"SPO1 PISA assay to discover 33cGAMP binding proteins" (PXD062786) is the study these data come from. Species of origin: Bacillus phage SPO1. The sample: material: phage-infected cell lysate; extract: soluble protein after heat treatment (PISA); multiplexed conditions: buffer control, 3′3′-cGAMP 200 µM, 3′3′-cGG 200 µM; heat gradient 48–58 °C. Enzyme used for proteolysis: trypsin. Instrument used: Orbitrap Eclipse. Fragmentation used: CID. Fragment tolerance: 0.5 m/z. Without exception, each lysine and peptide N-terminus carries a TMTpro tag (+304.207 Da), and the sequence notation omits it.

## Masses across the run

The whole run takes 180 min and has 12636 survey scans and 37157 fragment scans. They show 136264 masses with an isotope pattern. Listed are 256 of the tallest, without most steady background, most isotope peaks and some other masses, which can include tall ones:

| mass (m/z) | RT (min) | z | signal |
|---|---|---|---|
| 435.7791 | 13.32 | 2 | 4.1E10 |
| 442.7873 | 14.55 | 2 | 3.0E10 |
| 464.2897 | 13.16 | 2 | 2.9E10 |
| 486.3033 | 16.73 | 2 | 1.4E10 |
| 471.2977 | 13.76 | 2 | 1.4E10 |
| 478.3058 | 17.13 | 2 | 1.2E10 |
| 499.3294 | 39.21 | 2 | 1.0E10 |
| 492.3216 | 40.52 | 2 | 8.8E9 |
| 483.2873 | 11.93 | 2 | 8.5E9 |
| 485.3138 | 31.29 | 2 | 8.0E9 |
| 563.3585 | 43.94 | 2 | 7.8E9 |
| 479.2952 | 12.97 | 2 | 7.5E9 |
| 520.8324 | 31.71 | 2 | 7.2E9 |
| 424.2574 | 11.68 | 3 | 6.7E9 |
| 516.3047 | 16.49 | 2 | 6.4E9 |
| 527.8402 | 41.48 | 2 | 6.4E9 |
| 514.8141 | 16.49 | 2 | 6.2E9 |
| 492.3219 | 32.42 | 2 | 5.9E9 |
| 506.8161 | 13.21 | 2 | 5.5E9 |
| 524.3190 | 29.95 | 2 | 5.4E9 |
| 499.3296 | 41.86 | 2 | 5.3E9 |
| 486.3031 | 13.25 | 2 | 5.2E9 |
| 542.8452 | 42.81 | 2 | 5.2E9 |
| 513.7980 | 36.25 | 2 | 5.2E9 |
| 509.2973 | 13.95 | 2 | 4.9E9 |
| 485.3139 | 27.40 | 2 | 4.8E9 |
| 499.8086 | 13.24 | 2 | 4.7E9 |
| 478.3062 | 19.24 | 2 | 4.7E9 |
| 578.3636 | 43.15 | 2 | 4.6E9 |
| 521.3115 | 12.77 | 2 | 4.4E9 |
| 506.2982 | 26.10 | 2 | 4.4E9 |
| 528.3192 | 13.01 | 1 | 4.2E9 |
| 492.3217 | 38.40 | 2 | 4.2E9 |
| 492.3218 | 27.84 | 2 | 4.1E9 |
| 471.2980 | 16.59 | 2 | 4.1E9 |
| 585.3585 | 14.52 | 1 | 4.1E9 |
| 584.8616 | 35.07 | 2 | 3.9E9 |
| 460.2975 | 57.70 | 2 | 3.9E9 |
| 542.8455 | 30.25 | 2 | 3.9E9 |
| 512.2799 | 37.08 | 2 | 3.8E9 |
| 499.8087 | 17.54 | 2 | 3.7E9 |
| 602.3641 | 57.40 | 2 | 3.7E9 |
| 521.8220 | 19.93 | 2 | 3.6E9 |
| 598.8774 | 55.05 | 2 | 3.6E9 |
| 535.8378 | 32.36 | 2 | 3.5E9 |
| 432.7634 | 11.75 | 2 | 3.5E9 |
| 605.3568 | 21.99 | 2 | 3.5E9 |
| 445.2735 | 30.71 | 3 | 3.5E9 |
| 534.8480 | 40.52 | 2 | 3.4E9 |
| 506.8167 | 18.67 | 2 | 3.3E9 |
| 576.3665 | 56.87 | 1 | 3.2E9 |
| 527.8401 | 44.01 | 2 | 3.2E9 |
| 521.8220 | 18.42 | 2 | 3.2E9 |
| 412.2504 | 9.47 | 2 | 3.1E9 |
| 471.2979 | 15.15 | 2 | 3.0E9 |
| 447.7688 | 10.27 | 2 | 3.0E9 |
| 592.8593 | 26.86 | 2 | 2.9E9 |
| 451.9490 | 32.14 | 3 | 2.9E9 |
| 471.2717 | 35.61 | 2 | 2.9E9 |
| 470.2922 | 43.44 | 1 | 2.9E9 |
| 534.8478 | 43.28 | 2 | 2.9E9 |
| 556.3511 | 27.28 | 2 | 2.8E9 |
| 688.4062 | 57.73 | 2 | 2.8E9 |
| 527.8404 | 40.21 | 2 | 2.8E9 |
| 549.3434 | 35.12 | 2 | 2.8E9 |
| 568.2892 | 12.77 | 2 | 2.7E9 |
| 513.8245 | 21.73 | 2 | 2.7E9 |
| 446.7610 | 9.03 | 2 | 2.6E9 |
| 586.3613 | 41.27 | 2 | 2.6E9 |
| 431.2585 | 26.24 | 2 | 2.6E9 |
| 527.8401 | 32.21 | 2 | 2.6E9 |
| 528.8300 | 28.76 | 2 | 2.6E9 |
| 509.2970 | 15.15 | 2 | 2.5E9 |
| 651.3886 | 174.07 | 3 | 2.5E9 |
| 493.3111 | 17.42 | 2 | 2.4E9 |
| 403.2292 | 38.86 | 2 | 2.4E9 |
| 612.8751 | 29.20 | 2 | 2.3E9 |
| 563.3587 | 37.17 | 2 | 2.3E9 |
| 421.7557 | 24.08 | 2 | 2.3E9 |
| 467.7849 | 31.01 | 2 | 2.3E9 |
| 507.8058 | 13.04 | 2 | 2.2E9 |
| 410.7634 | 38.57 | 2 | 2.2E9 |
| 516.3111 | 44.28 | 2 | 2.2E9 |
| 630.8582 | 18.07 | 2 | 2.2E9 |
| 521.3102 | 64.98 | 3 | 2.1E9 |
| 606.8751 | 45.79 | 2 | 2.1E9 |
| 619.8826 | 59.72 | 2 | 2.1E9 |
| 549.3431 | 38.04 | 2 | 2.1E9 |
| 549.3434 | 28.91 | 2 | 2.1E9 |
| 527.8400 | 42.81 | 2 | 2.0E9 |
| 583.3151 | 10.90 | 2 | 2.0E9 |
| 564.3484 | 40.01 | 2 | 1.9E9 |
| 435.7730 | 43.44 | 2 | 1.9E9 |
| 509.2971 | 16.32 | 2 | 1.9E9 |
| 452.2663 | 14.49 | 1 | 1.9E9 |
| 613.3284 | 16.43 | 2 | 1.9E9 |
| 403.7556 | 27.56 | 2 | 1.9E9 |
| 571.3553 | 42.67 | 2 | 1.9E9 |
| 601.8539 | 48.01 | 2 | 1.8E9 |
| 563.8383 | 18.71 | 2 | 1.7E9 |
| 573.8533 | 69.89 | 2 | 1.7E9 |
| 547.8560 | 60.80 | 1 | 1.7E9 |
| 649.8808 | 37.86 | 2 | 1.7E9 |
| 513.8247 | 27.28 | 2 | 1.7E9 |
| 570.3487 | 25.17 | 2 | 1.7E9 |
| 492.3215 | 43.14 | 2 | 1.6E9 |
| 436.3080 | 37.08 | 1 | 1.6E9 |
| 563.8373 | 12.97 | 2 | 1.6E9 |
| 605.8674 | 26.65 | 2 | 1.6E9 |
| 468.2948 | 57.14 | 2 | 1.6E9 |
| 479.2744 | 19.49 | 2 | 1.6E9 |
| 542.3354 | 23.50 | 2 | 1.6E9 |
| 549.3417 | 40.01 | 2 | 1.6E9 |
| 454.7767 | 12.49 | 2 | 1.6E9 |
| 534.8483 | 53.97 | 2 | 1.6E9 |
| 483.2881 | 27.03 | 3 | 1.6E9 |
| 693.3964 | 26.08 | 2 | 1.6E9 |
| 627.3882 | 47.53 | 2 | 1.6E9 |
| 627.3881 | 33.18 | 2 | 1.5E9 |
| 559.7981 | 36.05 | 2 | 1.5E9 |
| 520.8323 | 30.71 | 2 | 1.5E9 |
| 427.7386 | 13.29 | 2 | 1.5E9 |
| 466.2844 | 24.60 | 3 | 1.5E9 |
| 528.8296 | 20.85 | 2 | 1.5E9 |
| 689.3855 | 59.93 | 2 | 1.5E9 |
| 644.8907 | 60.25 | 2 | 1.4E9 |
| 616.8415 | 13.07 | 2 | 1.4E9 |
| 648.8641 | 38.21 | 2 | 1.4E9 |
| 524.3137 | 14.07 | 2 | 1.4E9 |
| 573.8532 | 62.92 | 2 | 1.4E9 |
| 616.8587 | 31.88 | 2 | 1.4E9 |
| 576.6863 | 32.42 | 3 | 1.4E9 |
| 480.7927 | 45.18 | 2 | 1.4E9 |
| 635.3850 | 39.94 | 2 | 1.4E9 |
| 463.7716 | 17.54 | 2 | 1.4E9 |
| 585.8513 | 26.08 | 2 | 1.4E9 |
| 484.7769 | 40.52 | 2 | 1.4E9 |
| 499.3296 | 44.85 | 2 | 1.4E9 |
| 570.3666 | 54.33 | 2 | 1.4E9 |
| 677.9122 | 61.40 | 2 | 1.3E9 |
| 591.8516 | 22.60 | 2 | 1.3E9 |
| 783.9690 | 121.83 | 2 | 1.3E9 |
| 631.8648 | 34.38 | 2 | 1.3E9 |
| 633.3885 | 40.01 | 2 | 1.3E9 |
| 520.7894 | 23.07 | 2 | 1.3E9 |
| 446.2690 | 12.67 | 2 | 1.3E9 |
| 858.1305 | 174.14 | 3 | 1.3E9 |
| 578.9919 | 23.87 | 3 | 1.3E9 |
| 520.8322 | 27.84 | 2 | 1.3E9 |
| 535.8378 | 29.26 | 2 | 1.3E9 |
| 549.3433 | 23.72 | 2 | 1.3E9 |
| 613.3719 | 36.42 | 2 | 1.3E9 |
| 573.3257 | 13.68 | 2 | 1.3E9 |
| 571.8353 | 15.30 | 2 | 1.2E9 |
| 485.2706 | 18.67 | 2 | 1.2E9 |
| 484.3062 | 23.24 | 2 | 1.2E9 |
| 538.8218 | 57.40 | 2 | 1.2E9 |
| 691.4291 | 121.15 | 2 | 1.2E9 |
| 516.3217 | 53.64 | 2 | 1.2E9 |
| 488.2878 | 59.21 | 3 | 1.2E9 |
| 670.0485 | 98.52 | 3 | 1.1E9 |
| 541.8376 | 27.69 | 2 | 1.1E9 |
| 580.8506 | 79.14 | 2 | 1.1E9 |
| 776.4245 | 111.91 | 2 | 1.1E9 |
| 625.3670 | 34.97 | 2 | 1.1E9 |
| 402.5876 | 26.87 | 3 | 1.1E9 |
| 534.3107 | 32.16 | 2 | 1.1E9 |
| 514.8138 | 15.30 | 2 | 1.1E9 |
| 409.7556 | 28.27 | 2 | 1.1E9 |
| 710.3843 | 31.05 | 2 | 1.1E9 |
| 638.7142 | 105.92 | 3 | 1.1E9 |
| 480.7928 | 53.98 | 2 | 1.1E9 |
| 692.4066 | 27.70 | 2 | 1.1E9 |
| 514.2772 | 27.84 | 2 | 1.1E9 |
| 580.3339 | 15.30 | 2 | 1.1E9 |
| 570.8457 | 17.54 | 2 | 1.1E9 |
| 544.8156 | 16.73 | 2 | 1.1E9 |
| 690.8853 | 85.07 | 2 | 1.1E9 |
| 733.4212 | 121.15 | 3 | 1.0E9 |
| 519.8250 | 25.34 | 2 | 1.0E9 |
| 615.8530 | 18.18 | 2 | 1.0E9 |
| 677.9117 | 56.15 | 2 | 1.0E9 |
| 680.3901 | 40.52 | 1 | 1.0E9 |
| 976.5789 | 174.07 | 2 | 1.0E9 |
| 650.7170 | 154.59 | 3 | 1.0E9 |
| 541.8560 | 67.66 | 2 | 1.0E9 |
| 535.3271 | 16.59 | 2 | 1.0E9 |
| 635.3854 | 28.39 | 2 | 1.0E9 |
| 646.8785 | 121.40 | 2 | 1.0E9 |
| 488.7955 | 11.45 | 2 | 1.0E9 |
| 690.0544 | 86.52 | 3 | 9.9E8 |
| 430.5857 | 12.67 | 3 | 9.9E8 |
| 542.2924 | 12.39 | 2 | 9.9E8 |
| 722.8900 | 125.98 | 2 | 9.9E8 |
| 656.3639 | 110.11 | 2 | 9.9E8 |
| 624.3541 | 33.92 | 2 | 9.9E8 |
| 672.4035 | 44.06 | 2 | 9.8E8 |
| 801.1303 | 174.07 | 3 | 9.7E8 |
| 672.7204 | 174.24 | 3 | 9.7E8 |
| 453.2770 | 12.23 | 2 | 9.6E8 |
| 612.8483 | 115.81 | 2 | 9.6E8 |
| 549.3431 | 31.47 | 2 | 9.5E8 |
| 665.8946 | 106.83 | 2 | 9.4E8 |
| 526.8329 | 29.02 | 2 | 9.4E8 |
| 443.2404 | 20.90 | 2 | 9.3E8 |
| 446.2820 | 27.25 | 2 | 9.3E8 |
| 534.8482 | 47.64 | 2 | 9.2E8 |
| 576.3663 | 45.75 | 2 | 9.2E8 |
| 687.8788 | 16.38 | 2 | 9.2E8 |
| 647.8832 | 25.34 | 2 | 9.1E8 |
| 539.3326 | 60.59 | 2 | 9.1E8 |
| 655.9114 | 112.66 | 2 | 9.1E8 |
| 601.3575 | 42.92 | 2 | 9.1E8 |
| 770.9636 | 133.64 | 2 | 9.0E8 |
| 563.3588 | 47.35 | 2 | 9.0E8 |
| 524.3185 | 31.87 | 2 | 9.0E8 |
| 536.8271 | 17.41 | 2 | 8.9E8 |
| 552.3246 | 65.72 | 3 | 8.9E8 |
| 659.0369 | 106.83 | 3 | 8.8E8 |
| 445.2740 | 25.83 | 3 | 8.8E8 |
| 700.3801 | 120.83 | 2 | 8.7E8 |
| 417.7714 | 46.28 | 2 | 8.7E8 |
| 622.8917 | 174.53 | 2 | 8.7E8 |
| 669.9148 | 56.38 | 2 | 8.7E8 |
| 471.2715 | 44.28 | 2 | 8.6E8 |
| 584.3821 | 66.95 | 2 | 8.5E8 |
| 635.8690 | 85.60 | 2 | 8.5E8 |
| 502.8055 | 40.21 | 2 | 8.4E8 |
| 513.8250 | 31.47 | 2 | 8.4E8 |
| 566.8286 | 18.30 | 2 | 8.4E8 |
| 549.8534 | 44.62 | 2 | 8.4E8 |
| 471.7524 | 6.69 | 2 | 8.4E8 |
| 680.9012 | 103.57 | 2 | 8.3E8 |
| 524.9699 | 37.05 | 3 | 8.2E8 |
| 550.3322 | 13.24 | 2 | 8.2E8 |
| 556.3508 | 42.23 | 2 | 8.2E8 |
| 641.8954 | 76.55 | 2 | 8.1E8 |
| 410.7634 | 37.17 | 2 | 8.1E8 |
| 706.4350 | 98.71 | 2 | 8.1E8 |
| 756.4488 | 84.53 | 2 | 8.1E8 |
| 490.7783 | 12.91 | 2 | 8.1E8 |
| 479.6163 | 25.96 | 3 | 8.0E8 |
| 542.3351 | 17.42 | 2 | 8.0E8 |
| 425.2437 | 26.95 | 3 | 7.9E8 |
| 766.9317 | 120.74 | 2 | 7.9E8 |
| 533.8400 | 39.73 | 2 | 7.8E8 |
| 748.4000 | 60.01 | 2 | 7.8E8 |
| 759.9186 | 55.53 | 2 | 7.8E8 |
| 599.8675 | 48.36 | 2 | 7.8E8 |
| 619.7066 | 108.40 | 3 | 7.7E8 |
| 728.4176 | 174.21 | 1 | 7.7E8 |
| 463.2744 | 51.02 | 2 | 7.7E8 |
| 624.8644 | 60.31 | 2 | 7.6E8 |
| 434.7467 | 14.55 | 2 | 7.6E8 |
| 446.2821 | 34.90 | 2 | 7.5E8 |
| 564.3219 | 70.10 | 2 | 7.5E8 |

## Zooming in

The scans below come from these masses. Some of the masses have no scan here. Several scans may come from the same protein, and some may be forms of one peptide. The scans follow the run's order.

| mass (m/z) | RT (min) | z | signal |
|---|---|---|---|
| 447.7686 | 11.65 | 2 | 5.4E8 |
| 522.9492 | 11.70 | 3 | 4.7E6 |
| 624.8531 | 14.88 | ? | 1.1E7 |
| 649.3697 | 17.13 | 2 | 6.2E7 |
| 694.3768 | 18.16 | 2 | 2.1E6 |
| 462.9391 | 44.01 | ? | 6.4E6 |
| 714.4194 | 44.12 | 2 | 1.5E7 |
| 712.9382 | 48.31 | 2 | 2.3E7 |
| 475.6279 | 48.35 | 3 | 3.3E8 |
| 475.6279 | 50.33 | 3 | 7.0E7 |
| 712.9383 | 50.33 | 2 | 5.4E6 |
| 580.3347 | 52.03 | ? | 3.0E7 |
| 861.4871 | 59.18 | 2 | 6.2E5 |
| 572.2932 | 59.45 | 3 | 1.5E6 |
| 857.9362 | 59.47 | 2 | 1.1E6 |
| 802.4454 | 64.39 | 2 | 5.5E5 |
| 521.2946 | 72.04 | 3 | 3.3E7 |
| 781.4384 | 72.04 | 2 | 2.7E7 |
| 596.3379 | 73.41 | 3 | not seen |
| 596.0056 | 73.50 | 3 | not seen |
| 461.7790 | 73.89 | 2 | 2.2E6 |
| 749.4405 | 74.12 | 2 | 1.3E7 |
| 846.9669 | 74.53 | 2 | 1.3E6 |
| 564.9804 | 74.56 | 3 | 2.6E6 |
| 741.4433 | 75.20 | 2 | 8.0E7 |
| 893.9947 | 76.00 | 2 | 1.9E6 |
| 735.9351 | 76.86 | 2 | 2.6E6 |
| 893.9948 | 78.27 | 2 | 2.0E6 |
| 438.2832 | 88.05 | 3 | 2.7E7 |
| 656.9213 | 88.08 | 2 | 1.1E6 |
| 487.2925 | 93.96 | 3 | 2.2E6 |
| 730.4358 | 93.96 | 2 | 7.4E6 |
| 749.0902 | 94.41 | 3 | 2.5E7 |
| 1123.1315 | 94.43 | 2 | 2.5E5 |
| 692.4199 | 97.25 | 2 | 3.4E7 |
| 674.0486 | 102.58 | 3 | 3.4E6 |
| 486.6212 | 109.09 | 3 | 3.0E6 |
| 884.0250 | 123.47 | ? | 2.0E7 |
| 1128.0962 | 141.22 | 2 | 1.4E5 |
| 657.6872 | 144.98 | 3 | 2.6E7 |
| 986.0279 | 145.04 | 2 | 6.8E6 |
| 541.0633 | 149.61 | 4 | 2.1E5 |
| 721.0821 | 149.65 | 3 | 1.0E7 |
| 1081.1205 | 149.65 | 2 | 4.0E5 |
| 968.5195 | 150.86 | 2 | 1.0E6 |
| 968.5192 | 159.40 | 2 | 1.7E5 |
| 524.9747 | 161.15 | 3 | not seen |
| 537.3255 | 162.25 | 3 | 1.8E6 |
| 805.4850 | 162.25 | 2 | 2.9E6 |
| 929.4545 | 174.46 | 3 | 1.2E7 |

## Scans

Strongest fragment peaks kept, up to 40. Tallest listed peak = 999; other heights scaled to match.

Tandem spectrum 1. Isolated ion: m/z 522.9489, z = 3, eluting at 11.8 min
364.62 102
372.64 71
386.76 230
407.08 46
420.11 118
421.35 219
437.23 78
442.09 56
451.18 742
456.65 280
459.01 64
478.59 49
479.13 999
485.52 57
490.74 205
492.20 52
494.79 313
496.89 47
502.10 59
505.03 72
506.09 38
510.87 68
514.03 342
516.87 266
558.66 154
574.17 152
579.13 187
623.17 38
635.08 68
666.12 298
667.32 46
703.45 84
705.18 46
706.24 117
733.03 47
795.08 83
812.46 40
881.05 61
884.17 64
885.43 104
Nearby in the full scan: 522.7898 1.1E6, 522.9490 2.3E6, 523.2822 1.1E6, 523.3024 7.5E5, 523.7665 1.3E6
ID: DGGTHESGAK
Confidence: 0.85
Other possibilities: none
Explained peaks:
386.76 b5^2
420.11 b1
451.18 y1 or b6^2
459.01 b2-18
494.79 b7^2
514.03 b8-18^2
558.66 b9^2
574.17 y9^2
579.13 y3
635.08 b4
666.12 y4
667.32 y4 iso1
795.08 y5

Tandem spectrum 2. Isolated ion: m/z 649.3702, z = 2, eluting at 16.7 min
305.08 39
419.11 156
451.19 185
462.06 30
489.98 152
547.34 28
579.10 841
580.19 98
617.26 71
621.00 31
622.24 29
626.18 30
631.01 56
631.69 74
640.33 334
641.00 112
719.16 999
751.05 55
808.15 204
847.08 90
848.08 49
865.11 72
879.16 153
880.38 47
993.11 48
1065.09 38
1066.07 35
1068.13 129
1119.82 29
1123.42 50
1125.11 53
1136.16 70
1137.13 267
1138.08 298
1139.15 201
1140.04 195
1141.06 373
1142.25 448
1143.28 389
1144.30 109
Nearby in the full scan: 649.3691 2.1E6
ID: NAGGDGAK
Confidence: 0.98
Other possibilities: none
Explained peaks:
419.11 b1
451.19 y1
462.06 a2
489.98 b2
579.10 y3
580.19 y3 iso1
640.33 p-18^2
641.00 p-17^2
719.16 b5
751.05 y5
808.15 y6
847.08 b7
848.08 b7 iso1
879.16 y7

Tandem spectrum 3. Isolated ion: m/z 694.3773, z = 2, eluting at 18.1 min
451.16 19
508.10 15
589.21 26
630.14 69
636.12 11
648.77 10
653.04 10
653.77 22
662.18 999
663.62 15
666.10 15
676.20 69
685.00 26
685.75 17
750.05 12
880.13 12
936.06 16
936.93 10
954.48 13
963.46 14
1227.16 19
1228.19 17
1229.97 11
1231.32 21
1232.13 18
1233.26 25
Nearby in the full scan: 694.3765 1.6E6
ID: M[Oxidation]GENGAGK
Confidence: 0.85
Other possibilities: none
Explained peaks:
685.00 p-18^2

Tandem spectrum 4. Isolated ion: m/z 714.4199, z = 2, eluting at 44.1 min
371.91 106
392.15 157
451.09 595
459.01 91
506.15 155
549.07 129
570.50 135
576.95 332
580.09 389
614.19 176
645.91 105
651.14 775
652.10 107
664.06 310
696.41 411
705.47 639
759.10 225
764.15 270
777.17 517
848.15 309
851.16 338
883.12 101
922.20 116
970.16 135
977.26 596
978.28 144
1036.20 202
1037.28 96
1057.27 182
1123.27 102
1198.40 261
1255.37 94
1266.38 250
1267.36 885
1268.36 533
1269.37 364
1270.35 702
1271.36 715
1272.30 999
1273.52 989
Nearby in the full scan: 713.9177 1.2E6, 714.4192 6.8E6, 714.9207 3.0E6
ID: SNASIAEK
Confidence: 0.99
Other possibilities: none
Explained peaks:
392.15 b1
451.09 y1
506.15 b2
549.07 a3
576.95 b3
580.09 y2
651.14 y3
652.10 y3 iso1
664.06 b4
705.47 p-18^2
759.10 b5-18
764.15 y4
777.17 b5
848.15 b6
851.16 y5
922.20 y6
977.26 b7
978.28 b7 iso1
1036.20 y7
1037.28 y7 iso1

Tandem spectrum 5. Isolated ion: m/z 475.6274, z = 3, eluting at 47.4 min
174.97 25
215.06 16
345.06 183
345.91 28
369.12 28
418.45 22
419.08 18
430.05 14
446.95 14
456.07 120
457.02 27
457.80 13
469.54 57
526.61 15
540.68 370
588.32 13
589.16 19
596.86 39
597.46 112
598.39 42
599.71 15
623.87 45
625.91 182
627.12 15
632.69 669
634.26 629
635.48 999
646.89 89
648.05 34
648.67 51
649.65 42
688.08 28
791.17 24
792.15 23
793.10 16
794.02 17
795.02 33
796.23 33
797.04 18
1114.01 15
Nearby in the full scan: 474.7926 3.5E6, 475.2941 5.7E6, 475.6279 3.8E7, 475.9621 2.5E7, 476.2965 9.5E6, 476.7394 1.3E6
ID: KVDELGR
Confidence: 0.98
Other possibilities: none
Explained peaks:
174.97 y1
345.06 y3
369.12 b1^2
456.07 y4-18
457.02 y4-18 iso1
469.54 p-18^3
540.68 b4^2
589.16 y5
597.46 b5^2
625.91 b6^2
688.08 y6

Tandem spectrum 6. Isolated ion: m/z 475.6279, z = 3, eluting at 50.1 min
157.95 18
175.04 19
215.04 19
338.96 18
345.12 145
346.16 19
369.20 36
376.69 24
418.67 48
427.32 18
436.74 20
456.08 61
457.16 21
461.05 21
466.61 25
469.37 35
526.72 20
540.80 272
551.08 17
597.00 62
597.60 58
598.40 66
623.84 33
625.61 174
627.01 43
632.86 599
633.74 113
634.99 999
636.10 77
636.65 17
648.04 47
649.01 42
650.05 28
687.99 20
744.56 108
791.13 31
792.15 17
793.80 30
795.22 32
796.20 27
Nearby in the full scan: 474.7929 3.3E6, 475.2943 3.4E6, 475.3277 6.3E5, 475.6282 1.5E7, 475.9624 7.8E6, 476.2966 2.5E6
The same precursor as scan 5, but 3 min later. Recurring here: that scan's b4^2, b5^2 and b6^2.
ID: KVDELGR
Confidence: 0.95
Other possibilities: none
Explained peaks:
345.12 y3 or y6^2
540.80 b4^2
597.60 b5^2
625.61 b6^2

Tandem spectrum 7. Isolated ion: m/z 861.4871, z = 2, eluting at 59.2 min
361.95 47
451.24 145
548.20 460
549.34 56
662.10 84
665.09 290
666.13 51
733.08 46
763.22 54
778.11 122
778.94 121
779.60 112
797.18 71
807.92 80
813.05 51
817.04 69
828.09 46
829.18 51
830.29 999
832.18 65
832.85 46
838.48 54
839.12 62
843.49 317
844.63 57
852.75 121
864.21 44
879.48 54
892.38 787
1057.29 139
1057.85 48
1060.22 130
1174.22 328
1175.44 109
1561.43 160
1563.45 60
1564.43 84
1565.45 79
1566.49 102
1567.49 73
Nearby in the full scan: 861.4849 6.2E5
ID: GTSDNIPANPK
Confidence: 0.99
Other possibilities: none
Explained peaks:
361.95 b1
451.24 y1
548.20 y2
549.34 y2 iso1
662.10 y3
665.09 b4
666.13 b4 iso1
733.08 y4
830.29 y5
864.21 a6
892.38 b6
1057.29 y7
1060.22 b8
1174.22 b9

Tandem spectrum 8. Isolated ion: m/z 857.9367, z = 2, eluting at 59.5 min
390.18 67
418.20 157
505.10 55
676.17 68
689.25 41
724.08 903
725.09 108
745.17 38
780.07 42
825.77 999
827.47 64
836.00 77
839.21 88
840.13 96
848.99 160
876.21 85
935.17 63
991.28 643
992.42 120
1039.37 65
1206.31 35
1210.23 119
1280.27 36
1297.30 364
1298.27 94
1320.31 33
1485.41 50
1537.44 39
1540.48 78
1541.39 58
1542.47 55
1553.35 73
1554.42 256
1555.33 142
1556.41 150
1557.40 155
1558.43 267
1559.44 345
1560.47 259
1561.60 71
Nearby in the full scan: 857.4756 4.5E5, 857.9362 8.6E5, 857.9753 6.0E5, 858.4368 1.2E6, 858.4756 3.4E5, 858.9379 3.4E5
ID: LSGNSIDTNNGYR
Confidence: 0.99
Other possibilities: none
Explained peaks:
390.18 a1
418.20 b1
505.10 b2
676.17 b4
724.08 y6
725.09 y6 iso1
745.17 b5-18
839.21 y7
848.99 p-18^2
876.21 b6
935.17 y8-17
991.28 b7
992.42 b7 iso1
1039.37 y9
1206.31 b9
1210.23 y11
1280.27 y12-17
1297.30 y12
1298.27 y12 iso1
1320.31 b10
1540.48 b12
1541.39 b12 iso1

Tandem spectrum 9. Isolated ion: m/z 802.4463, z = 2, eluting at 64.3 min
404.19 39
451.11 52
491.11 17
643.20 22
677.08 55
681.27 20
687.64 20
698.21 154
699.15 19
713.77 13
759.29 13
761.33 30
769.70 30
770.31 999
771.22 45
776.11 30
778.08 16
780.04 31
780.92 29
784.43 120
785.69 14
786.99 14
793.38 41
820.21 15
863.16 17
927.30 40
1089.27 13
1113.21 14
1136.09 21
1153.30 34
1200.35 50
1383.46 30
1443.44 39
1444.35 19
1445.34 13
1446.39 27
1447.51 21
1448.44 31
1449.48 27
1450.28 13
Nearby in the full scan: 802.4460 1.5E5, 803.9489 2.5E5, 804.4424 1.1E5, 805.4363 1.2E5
ID: VSADVM[Oxidation]TEK
Confidence: 0.70
Other possibilities: none
Explained peaks:
404.19 b1
451.11 y1
491.11 b2
677.08 b4
681.27 y3
776.11 b5
793.38 p-18^2
927.30 y5
1153.30 b8
1200.35 y8

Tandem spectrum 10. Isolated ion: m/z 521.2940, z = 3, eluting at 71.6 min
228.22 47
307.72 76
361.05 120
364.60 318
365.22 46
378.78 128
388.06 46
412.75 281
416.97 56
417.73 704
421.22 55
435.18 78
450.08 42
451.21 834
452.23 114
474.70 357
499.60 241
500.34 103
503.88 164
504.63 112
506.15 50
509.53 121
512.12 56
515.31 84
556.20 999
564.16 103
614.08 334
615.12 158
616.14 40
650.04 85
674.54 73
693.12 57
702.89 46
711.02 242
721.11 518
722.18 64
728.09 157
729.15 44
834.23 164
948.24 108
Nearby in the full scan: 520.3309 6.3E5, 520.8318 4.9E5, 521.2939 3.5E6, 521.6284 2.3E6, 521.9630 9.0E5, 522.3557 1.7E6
ID: SEEALNYK
Confidence: 0.99
Other possibilities: none
Explained peaks:
307.72 y2^2
361.05 b4^2
364.60 y3^2
417.73 b5^2
421.22 y4^2
451.21 y1
452.23 y1 iso1
474.70 b6^2
512.12 y6-18^2
515.31 p-18^3
556.20 b7^2
614.08 y2
615.12 y2 iso1
650.04 b3
721.11 b4
722.18 b4 iso1
728.09 y3
729.15 y3 iso1
834.23 b5
948.24 b6

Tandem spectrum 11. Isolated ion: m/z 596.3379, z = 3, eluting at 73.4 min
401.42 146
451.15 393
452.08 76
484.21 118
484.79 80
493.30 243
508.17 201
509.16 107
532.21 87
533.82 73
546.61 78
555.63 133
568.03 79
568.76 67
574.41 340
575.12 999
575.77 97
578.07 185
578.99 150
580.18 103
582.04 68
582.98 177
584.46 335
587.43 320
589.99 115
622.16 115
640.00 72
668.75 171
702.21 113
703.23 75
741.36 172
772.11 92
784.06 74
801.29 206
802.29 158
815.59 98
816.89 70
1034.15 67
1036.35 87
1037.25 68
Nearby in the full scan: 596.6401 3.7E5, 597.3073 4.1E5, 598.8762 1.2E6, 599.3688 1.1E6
ID: QGVLVSM[Oxidation]ENGK isolated at M+1
Confidence: 0.95
Other possibilities: none
Explained peaks:
401.42 b5^2
451.15 y1
452.08 y1 iso1
484.21 y6-18^2
493.30 y6^2
508.17 y2
533.82 y7-18^2
582.98 b8^2
622.16 y3
702.21 b4
801.29 b5

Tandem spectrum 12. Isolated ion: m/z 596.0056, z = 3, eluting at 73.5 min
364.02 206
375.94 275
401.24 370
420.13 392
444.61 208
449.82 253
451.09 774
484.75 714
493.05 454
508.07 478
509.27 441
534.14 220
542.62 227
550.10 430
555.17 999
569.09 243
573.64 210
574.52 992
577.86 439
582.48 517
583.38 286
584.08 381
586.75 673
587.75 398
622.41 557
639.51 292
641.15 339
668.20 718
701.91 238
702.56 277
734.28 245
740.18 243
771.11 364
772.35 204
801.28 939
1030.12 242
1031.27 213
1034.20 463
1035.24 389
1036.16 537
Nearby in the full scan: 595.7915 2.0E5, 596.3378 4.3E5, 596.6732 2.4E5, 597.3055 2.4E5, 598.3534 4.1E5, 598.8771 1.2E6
ID: QGVLVSM[Oxidation]ENGK
Confidence: 0.99
Other possibilities: none
Explained peaks:
375.94 y4^2
401.24 b5^2
444.61 b6^2
449.82 y5^2
451.09 y1
493.05 y6^2
508.07 y2
542.62 y7^2
573.64 b8-18^2
582.48 b8^2
622.41 y3
639.51 b9^2 or y9-18^2
668.20 b10^2
734.28 y4-17
801.28 b5

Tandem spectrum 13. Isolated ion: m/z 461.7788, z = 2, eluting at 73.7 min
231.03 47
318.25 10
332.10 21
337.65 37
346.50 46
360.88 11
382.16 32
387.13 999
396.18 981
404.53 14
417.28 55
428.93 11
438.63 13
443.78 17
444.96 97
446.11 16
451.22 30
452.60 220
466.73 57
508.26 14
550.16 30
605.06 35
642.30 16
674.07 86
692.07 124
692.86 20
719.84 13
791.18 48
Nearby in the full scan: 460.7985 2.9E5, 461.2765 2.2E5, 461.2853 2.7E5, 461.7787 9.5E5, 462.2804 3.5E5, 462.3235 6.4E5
ID: TAGASVL
Confidence: 0.75
Other possibilities: none
Explained peaks:
231.03 y2
452.60 p-18^2
605.06 b4
674.07 b5-18
692.07 b5
791.18 b6

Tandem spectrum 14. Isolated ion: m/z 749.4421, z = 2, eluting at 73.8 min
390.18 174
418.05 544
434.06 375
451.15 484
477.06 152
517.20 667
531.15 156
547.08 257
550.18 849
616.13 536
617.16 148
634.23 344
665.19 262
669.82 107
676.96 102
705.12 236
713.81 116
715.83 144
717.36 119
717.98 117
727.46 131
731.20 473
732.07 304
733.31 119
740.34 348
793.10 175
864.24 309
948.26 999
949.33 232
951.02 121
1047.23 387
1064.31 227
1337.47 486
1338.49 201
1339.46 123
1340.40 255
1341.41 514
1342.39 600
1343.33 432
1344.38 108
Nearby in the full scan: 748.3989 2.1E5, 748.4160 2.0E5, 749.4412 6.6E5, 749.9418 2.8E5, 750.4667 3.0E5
ID: ELSAQDVK
Confidence: 0.99
Other possibilities: none
Explained peaks:
434.06 b1
451.15 y1
547.08 b2
550.18 y2
616.13 b3-18
617.16 b3-18 iso1
634.23 b3
665.19 y3
705.12 b4
740.34 p-18^2
793.10 y4
864.24 y5
948.26 b6
949.33 b6 iso1
1047.23 b7
1064.31 y7

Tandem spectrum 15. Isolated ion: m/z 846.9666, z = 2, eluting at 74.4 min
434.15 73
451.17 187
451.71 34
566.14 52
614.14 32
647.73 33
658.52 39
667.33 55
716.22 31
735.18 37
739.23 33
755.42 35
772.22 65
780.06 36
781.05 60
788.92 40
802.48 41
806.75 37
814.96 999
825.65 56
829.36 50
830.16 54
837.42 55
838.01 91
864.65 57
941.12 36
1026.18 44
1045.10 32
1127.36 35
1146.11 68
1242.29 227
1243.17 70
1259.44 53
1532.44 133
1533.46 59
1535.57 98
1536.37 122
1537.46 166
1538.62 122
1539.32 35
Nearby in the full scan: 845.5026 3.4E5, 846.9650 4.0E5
ID: ELTSQYTDK
Confidence: 0.99
Other possibilities: none
Explained peaks:
451.17 y1
566.14 y2
667.33 y3
735.18 b4
830.16 y4
838.01 p-18^2
1026.18 b6
1127.36 b7
1242.29 b8
1243.17 b8 iso1
1259.44 y8

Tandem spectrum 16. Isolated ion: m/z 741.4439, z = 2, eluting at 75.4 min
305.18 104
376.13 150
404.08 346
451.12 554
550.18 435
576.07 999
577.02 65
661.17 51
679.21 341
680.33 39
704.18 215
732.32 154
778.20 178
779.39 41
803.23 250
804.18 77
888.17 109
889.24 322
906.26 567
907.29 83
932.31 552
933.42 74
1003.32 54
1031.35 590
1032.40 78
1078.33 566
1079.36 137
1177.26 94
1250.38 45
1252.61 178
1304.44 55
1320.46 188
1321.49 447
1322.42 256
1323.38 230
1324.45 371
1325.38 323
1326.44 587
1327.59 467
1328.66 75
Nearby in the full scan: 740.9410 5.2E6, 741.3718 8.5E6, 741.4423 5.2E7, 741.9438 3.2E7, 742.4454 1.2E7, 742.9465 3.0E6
ID: VGDQVEVK
Confidence: 0.99
Other possibilities: none
Explained peaks:
376.13 a1
404.08 b1
451.12 y1
550.18 y2
576.07 b3
577.02 b3 iso1
661.17 y3-18
679.21 y3
680.33 y3 iso1
704.18 b4
732.32 p-18^2
778.20 y4
779.39 y4 iso1
803.23 b5
804.18 b5 iso1
906.26 y5
907.29 y5 iso1
932.31 b6
933.42 b6 iso1
1031.35 b7
1032.40 b7 iso1
1078.33 y7
1079.36 y7 iso1

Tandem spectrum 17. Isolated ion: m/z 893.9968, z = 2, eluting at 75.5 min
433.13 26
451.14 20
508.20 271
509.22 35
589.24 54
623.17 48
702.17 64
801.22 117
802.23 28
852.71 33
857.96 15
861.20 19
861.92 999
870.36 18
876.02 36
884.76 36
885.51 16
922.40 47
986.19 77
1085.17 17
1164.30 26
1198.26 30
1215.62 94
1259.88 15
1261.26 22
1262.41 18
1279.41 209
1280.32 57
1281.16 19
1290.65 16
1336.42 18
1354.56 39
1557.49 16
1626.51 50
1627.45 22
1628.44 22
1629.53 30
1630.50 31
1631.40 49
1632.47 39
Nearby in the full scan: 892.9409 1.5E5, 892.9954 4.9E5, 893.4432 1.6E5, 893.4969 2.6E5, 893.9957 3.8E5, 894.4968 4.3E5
Compared with scan 12, the neutral mass is about 0.98 Da heavier. Recurring here: that scan's b5, y1 and y2.
ID: QGVLVSM[Oxidation]EN[Deamidated]GK
Confidence: 0.99
Other possibilities: none
Explained peaks:
451.14 y1
508.20 y2
509.22 y2 iso1
589.24 b3
623.17 y3
702.17 b4
801.22 b5
802.23 b5 iso1
870.36 b6-18
884.76 p-18^2
986.19 y6
1164.30 b8
1198.26 y8
1261.26 b9-18
1279.41 b9
1280.32 b9 iso1
1354.56 y10

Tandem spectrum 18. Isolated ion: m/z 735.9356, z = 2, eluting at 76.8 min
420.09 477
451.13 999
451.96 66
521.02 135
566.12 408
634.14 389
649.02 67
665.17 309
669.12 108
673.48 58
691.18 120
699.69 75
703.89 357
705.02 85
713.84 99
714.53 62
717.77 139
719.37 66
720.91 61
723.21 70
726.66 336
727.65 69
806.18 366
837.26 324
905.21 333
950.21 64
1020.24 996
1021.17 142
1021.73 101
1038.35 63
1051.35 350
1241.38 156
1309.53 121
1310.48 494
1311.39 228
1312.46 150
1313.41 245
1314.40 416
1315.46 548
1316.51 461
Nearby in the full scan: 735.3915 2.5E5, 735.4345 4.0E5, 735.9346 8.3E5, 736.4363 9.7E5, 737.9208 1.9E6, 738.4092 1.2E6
ID: DTITAVDK
Confidence: 0.99
Other possibilities: none
Explained peaks:
420.09 b1
451.13 y1
451.96 y1 iso1
521.02 b2
566.12 y2
634.14 b3
665.17 y3
726.66 p-18^2
806.18 b5
837.26 y5
905.21 b6
950.21 y6
1020.24 b7
1021.17 b7 iso1
1051.35 y7

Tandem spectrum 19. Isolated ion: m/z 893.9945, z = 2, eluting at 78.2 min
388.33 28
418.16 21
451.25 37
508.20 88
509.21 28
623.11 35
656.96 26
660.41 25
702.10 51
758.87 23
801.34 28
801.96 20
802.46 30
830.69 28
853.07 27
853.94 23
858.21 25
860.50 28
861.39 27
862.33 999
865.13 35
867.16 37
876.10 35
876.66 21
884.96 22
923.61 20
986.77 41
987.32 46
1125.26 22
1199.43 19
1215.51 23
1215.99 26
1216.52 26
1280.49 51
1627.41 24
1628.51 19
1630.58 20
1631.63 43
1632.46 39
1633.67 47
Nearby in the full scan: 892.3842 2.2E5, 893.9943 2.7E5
Same precursor as scan 17, but 3 min later. The peaks in common include scan 17's b5, y1, y2 and y3.
ID: QGVLVSM[Oxidation]EN[Deamidated]GK
Confidence: 0.50
Other possibilities: none
Explained peaks:
451.25 y1
508.20 y2
509.21 y2 iso1
623.11 y3
801.34 b5
860.50 a6
884.96 p-18^2
1280.49 y9-17

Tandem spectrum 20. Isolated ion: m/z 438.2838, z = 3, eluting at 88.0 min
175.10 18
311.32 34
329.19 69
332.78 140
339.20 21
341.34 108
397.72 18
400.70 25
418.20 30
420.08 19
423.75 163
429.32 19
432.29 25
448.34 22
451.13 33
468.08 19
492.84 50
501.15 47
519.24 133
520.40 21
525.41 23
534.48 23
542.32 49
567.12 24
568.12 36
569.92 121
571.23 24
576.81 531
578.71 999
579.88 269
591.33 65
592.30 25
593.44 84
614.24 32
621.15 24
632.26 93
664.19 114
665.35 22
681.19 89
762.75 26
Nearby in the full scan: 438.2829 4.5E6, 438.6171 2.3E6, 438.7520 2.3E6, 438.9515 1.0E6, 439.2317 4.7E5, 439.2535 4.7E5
ID: LTIPVRPGR
Confidence: 0.99
Other possibilities: none
Explained peaks:
175.10 y1
329.19 y3
341.34 y6^2
418.20 b1
448.34 y8^2
492.84 b6^2
501.15 b2-18
519.24 b2
520.40 b2 iso1
569.92 b8^2
614.24 b3-18
632.26 b3
681.19 y6

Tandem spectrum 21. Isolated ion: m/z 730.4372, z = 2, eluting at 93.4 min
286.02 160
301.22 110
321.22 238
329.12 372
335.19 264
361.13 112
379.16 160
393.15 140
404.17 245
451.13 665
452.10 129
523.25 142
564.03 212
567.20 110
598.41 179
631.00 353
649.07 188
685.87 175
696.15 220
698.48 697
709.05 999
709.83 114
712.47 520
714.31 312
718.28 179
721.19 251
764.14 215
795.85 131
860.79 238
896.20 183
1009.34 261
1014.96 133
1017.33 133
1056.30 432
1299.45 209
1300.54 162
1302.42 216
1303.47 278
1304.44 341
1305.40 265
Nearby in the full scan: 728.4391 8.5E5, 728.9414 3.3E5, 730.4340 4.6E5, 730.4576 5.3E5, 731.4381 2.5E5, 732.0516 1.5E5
ID: VYEAEIK
Confidence: 0.98
Other possibilities: none
Explained peaks:
404.17 b1
451.13 y1
452.10 y1 iso1
564.03 y2
567.20 b2
696.15 b3
721.19 p-18^2
764.14 y4
896.20 b5
1009.34 b6
1056.30 y6

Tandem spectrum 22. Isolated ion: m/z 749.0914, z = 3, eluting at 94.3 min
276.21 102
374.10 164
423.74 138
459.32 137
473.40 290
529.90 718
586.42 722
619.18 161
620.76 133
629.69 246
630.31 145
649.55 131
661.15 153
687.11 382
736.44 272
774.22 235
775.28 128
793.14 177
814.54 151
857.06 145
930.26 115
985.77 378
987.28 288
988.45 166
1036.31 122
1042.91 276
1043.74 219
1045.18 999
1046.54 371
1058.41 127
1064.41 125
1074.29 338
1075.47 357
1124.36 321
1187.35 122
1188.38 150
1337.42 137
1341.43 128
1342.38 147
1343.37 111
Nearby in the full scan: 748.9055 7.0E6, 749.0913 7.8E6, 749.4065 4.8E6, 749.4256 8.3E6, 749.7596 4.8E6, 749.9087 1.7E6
ID: RQEQVLLSGGVIQQETR
Confidence: 0.99
Other possibilities: none
Explained peaks:
276.21 y2
423.74 b4^2
473.40 b5^2
529.90 b6^2
586.42 b7^2
620.76 b8-18^2
629.69 b8^2
661.15 y5
687.11 b10^2
736.44 b11^2
774.22 y6
775.28 y6 iso1
793.14 b12^2
857.06 b13^2
930.26 y8
985.77 b15^2
987.28 y9
988.45 y9 iso1
1036.31 b16^2
1058.41 b6
1074.29 y10
1187.35 y11

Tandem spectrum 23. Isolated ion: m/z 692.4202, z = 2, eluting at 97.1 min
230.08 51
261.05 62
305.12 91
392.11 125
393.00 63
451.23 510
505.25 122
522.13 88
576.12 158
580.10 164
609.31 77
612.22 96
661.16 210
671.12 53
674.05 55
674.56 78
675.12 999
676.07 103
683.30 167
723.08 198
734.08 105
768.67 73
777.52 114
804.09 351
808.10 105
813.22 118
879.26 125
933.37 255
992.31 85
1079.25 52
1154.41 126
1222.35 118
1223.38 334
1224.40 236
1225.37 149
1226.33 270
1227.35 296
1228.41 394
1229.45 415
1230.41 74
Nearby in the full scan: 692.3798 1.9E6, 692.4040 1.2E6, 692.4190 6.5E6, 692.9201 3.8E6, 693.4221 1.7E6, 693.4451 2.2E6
ID: SLADIEK
Confidence: 0.65
Other possibilities: none
Explained peaks:
392.11 b1
451.23 y1
505.25 b2
576.12 b3
580.10 y2
674.05 b4-17
675.12 y3-18
676.07 y3-18 iso1
683.30 p-18^2
804.09 b5
808.10 y4
879.26 y5
933.37 b6
992.31 y6

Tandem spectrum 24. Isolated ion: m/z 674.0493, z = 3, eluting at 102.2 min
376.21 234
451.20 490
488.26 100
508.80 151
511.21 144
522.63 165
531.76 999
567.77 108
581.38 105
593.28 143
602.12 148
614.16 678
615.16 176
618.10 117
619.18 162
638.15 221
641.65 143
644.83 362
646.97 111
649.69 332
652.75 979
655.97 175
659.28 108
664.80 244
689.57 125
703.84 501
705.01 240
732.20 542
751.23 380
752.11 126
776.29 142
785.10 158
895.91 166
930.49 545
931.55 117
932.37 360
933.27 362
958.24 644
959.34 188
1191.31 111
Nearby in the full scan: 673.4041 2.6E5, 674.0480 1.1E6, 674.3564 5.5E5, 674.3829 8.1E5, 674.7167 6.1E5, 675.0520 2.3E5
ID: GEQLPEPTLHYK
Confidence: 0.99
Other possibilities: none
Explained peaks:
376.21 y3^2
451.20 y1
522.63 y6-18^2
531.76 y6^2
602.12 b3-17
614.16 y2
615.16 y2 iso1
619.18 b3
644.83 y8^2
703.84 b10^2
732.20 b4
751.23 y3
752.11 y3 iso1
776.29 b11-18^2
785.10 b11^2
958.24 b6
959.34 b6 iso1

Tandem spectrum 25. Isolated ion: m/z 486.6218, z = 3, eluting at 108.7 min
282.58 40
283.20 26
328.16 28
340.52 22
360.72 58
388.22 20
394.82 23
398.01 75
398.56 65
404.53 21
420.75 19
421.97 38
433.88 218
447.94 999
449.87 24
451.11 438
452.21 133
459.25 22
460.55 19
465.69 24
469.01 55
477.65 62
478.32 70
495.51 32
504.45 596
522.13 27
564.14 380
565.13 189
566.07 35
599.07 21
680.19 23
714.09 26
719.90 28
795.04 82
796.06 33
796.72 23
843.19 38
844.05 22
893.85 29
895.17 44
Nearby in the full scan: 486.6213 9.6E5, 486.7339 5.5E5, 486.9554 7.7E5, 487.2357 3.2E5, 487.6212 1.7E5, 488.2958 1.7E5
ID: DIM[Oxidation]DVIK
Confidence: 0.75
Other possibilities: none
Explained peaks:
398.01 b4^2
447.94 b5^2
451.11 y1
452.21 y1 iso1
504.45 b6^2
564.14 y2
565.13 y2 iso1
680.19 b3
795.04 b4
796.06 b4 iso1

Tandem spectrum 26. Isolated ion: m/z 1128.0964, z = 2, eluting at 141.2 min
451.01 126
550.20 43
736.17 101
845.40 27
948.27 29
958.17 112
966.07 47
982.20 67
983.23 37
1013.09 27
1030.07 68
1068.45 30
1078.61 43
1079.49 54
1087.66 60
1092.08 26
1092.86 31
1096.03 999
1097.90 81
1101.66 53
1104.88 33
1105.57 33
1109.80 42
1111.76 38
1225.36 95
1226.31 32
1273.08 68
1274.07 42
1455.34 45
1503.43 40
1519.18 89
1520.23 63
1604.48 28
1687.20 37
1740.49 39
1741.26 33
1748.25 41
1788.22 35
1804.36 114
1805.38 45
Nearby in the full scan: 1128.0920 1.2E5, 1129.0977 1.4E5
ID: VNSM[Oxidation]YDQDFVSVVK
Confidence: 0.99
Other possibilities: none
Explained peaks:
451.01 y1
550.20 y2
736.17 y4
982.20 y6
983.23 y6 iso1
1013.09 b6-17
1030.07 b6
1079.49 y7-18
1225.36 y8
1226.31 y8 iso1
1273.08 b8
1274.07 b8 iso1
1503.43 y10

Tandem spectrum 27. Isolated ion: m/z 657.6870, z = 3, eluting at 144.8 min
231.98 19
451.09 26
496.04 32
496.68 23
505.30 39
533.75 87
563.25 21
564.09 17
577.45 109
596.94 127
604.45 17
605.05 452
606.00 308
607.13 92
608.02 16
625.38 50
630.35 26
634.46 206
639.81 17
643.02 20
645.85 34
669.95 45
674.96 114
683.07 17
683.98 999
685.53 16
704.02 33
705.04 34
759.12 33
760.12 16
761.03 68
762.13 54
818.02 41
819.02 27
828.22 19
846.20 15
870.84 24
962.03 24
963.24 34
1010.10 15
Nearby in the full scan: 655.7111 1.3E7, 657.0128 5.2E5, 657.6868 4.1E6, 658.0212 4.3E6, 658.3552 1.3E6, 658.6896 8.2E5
ID: IVIESYGSGGVPFEGR
Confidence: 0.99
Other possibilities: none
Explained peaks:
533.75 b7^2
563.25 y11^2
577.45 b8^2
596.94 b9-18^2 or b9-17^2
605.05 y5
630.35 b3
634.46 b10^2
683.98 b11^2
704.02 y6
759.12 b4
760.12 b4 iso1
761.03 y7
818.02 y8
819.02 y8 iso1
962.03 y10

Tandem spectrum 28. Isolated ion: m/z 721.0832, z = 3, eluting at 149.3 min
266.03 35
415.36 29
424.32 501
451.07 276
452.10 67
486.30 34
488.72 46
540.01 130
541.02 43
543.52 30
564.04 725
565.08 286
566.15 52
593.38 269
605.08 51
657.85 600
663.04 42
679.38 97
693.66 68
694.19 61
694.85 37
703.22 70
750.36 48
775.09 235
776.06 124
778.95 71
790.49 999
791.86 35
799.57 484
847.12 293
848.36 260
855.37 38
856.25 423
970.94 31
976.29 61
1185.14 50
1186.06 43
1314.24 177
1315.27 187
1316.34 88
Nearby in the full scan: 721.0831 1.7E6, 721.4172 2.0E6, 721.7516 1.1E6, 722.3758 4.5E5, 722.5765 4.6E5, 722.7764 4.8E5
ID: DGNALPVDVEPSVIK
Confidence: 0.99
Other possibilities: none
Explained peaks:
424.32 y5^2
451.07 y1
452.10 y1 iso1
486.30 b7^2
488.72 y6^2
543.52 b8^2
564.04 y2
565.08 y2 iso1
593.38 b9^2
657.85 b10^2
663.04 y3
693.66 y10^2
775.09 b5
776.06 b5 iso1
790.49 b13-18^2
799.57 b13^2
847.12 y5
856.25 b14^2
976.29 y6
1314.24 b10

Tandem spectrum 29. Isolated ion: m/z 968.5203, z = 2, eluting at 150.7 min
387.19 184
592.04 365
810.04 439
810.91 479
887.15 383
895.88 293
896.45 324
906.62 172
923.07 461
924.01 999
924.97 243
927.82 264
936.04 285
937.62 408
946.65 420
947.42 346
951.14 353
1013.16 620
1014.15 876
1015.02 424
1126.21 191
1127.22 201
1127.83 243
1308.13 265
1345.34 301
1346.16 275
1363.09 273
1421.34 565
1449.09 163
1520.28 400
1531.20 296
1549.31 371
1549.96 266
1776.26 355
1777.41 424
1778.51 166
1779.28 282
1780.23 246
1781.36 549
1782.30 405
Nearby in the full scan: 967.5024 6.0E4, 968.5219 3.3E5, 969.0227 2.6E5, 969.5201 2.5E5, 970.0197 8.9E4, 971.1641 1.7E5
ID: TGEW[Dioxidation]LPAETLDVIR
Confidence: 0.40
Other possibilities: none
Explained peaks:
387.19 y3
592.04 b3
810.04 b4
923.07 b5
1013.16 y9
1126.21 y10
1549.31 b11

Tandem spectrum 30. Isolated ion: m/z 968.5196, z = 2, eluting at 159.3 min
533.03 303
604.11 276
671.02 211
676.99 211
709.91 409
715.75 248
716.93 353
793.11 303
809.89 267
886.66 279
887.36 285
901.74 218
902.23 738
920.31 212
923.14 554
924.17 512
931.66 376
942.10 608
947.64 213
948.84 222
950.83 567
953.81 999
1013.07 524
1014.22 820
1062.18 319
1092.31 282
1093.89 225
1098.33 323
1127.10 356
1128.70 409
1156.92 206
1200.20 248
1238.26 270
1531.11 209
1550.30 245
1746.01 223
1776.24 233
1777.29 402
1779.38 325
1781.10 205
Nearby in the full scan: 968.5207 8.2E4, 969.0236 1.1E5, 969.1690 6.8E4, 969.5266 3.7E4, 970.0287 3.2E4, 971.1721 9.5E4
ID: TGEW[Dioxidation]LPAETLDVIR
Confidence: 0.35
Other possibilities: none
Explained peaks:
1531.11 y13

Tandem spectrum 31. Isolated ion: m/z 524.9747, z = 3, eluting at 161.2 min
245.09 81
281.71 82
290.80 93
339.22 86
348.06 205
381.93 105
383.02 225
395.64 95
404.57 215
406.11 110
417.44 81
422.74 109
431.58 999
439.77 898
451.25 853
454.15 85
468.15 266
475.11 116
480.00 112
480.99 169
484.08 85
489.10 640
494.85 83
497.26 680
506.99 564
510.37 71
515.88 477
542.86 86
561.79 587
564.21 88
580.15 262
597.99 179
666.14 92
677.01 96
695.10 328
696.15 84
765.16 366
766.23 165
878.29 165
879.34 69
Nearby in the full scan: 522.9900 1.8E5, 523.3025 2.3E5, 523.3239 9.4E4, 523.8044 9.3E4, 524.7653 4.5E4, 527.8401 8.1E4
ID: VFDVLDEK
Confidence: 0.99
Other possibilities: none
Explained peaks:
348.06 y3^2
383.02 b4^2
404.57 y4^2
439.77 b5^2
451.25 y1
454.15 y5^2
497.26 b6^2
561.79 b7^2
580.15 y2
666.14 b3
695.10 y3
696.15 y3 iso1
765.16 b4
766.23 b4 iso1
878.29 b5
879.34 b5 iso1

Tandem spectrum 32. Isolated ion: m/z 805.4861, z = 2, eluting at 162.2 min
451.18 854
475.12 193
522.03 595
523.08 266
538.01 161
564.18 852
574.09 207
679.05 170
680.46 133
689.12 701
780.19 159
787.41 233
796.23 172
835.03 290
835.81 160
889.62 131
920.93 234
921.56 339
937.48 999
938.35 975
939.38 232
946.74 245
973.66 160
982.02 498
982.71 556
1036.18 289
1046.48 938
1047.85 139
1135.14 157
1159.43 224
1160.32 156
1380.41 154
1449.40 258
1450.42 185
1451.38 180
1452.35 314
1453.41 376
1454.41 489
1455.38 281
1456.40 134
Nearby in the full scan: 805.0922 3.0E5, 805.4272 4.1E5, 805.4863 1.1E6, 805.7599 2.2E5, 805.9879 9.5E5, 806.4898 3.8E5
ID: GLVDLEDLK
Confidence: 0.95
Other possibilities: none
Explained peaks:
451.18 y1
475.12 b2
564.18 y2
574.09 b3
679.05 y3
689.12 b4
796.23 p-18^2
921.56 y5
1036.18 y6
1046.48 b7
1159.43 b8
1160.32 b8 iso1

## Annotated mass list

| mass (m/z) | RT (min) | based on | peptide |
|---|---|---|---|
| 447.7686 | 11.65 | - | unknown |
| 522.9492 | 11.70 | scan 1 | DGGTHESGAK |
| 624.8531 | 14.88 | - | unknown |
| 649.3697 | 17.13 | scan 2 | NAGGDGAK |
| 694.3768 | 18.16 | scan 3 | M[Oxidation]GENGAGK |
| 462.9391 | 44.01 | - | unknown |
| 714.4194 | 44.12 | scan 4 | SNASIAEK |
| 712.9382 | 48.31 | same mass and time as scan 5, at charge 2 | KVDELGR |
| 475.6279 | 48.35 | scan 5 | KVDELGR |
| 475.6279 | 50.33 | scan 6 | KVDELGR |
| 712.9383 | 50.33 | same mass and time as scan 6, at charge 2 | KVDELGR |
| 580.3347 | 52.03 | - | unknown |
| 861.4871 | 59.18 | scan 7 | GTSDNIPANPK |
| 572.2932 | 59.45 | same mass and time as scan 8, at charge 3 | LSGNSIDTNNGYR |
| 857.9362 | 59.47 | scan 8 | LSGNSIDTNNGYR |
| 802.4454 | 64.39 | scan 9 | VSADVM[Oxidation]TEK (uncertain) |
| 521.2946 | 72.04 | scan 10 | SEEALNYK |
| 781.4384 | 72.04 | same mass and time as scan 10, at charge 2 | SEEALNYK |
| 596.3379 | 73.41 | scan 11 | QGVLVSM[Oxidation]ENGK isolated at M+1 |
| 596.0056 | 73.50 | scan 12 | QGVLVSM[Oxidation]ENGK |
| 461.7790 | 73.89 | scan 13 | TAGASVL (uncertain) |
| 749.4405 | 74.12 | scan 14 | ELSAQDVK |
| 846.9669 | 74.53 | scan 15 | ELTSQYTDK |
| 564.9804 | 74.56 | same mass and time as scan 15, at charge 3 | ELTSQYTDK |
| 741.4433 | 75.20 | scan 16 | VGDQVEVK |
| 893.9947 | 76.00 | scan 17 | QGVLVSM[Oxidation]EN[Deamidated]GK |
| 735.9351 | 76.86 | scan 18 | DTITAVDK |
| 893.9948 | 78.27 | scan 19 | QGVLVSM[Oxidation]EN[Deamidated]GK (uncertain) |
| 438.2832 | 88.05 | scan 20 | LTIPVRPGR |
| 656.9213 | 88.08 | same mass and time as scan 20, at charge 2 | LTIPVRPGR |
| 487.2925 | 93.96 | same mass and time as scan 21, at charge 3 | VYEAEIK |
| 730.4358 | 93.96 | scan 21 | VYEAEIK |
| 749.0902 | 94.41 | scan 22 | RQEQVLLSGGVIQQETR |
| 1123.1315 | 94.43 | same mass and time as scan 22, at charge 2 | RQEQVLLSGGVIQQETR |
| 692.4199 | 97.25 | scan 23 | SLADIEK (uncertain) |
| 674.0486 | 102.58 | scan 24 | GEQLPEPTLHYK |
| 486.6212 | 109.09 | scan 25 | DIM[Oxidation]DVIK (uncertain) |
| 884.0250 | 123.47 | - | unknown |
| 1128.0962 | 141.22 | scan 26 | VNSM[Oxidation]YDQDFVSVVK |
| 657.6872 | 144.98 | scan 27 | IVIESYGSGGVPFEGR |
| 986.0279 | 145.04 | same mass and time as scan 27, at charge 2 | IVIESYGSGGVPFEGR |
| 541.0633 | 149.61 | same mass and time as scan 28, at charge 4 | DGNALPVDVEPSVIK |
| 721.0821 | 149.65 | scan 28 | DGNALPVDVEPSVIK |
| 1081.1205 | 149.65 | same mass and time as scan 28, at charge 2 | DGNALPVDVEPSVIK |
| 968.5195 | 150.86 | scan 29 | TGEW[Dioxidation]LPAETLDVIR (only a guess) |
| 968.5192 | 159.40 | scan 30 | TGEW[Dioxidation]LPAETLDVIR (only a guess) |
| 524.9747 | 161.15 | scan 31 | VFDVLDEK |
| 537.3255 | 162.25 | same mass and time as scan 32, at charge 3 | GLVDLEDLK |
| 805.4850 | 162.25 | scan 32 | GLVDLEDLK |
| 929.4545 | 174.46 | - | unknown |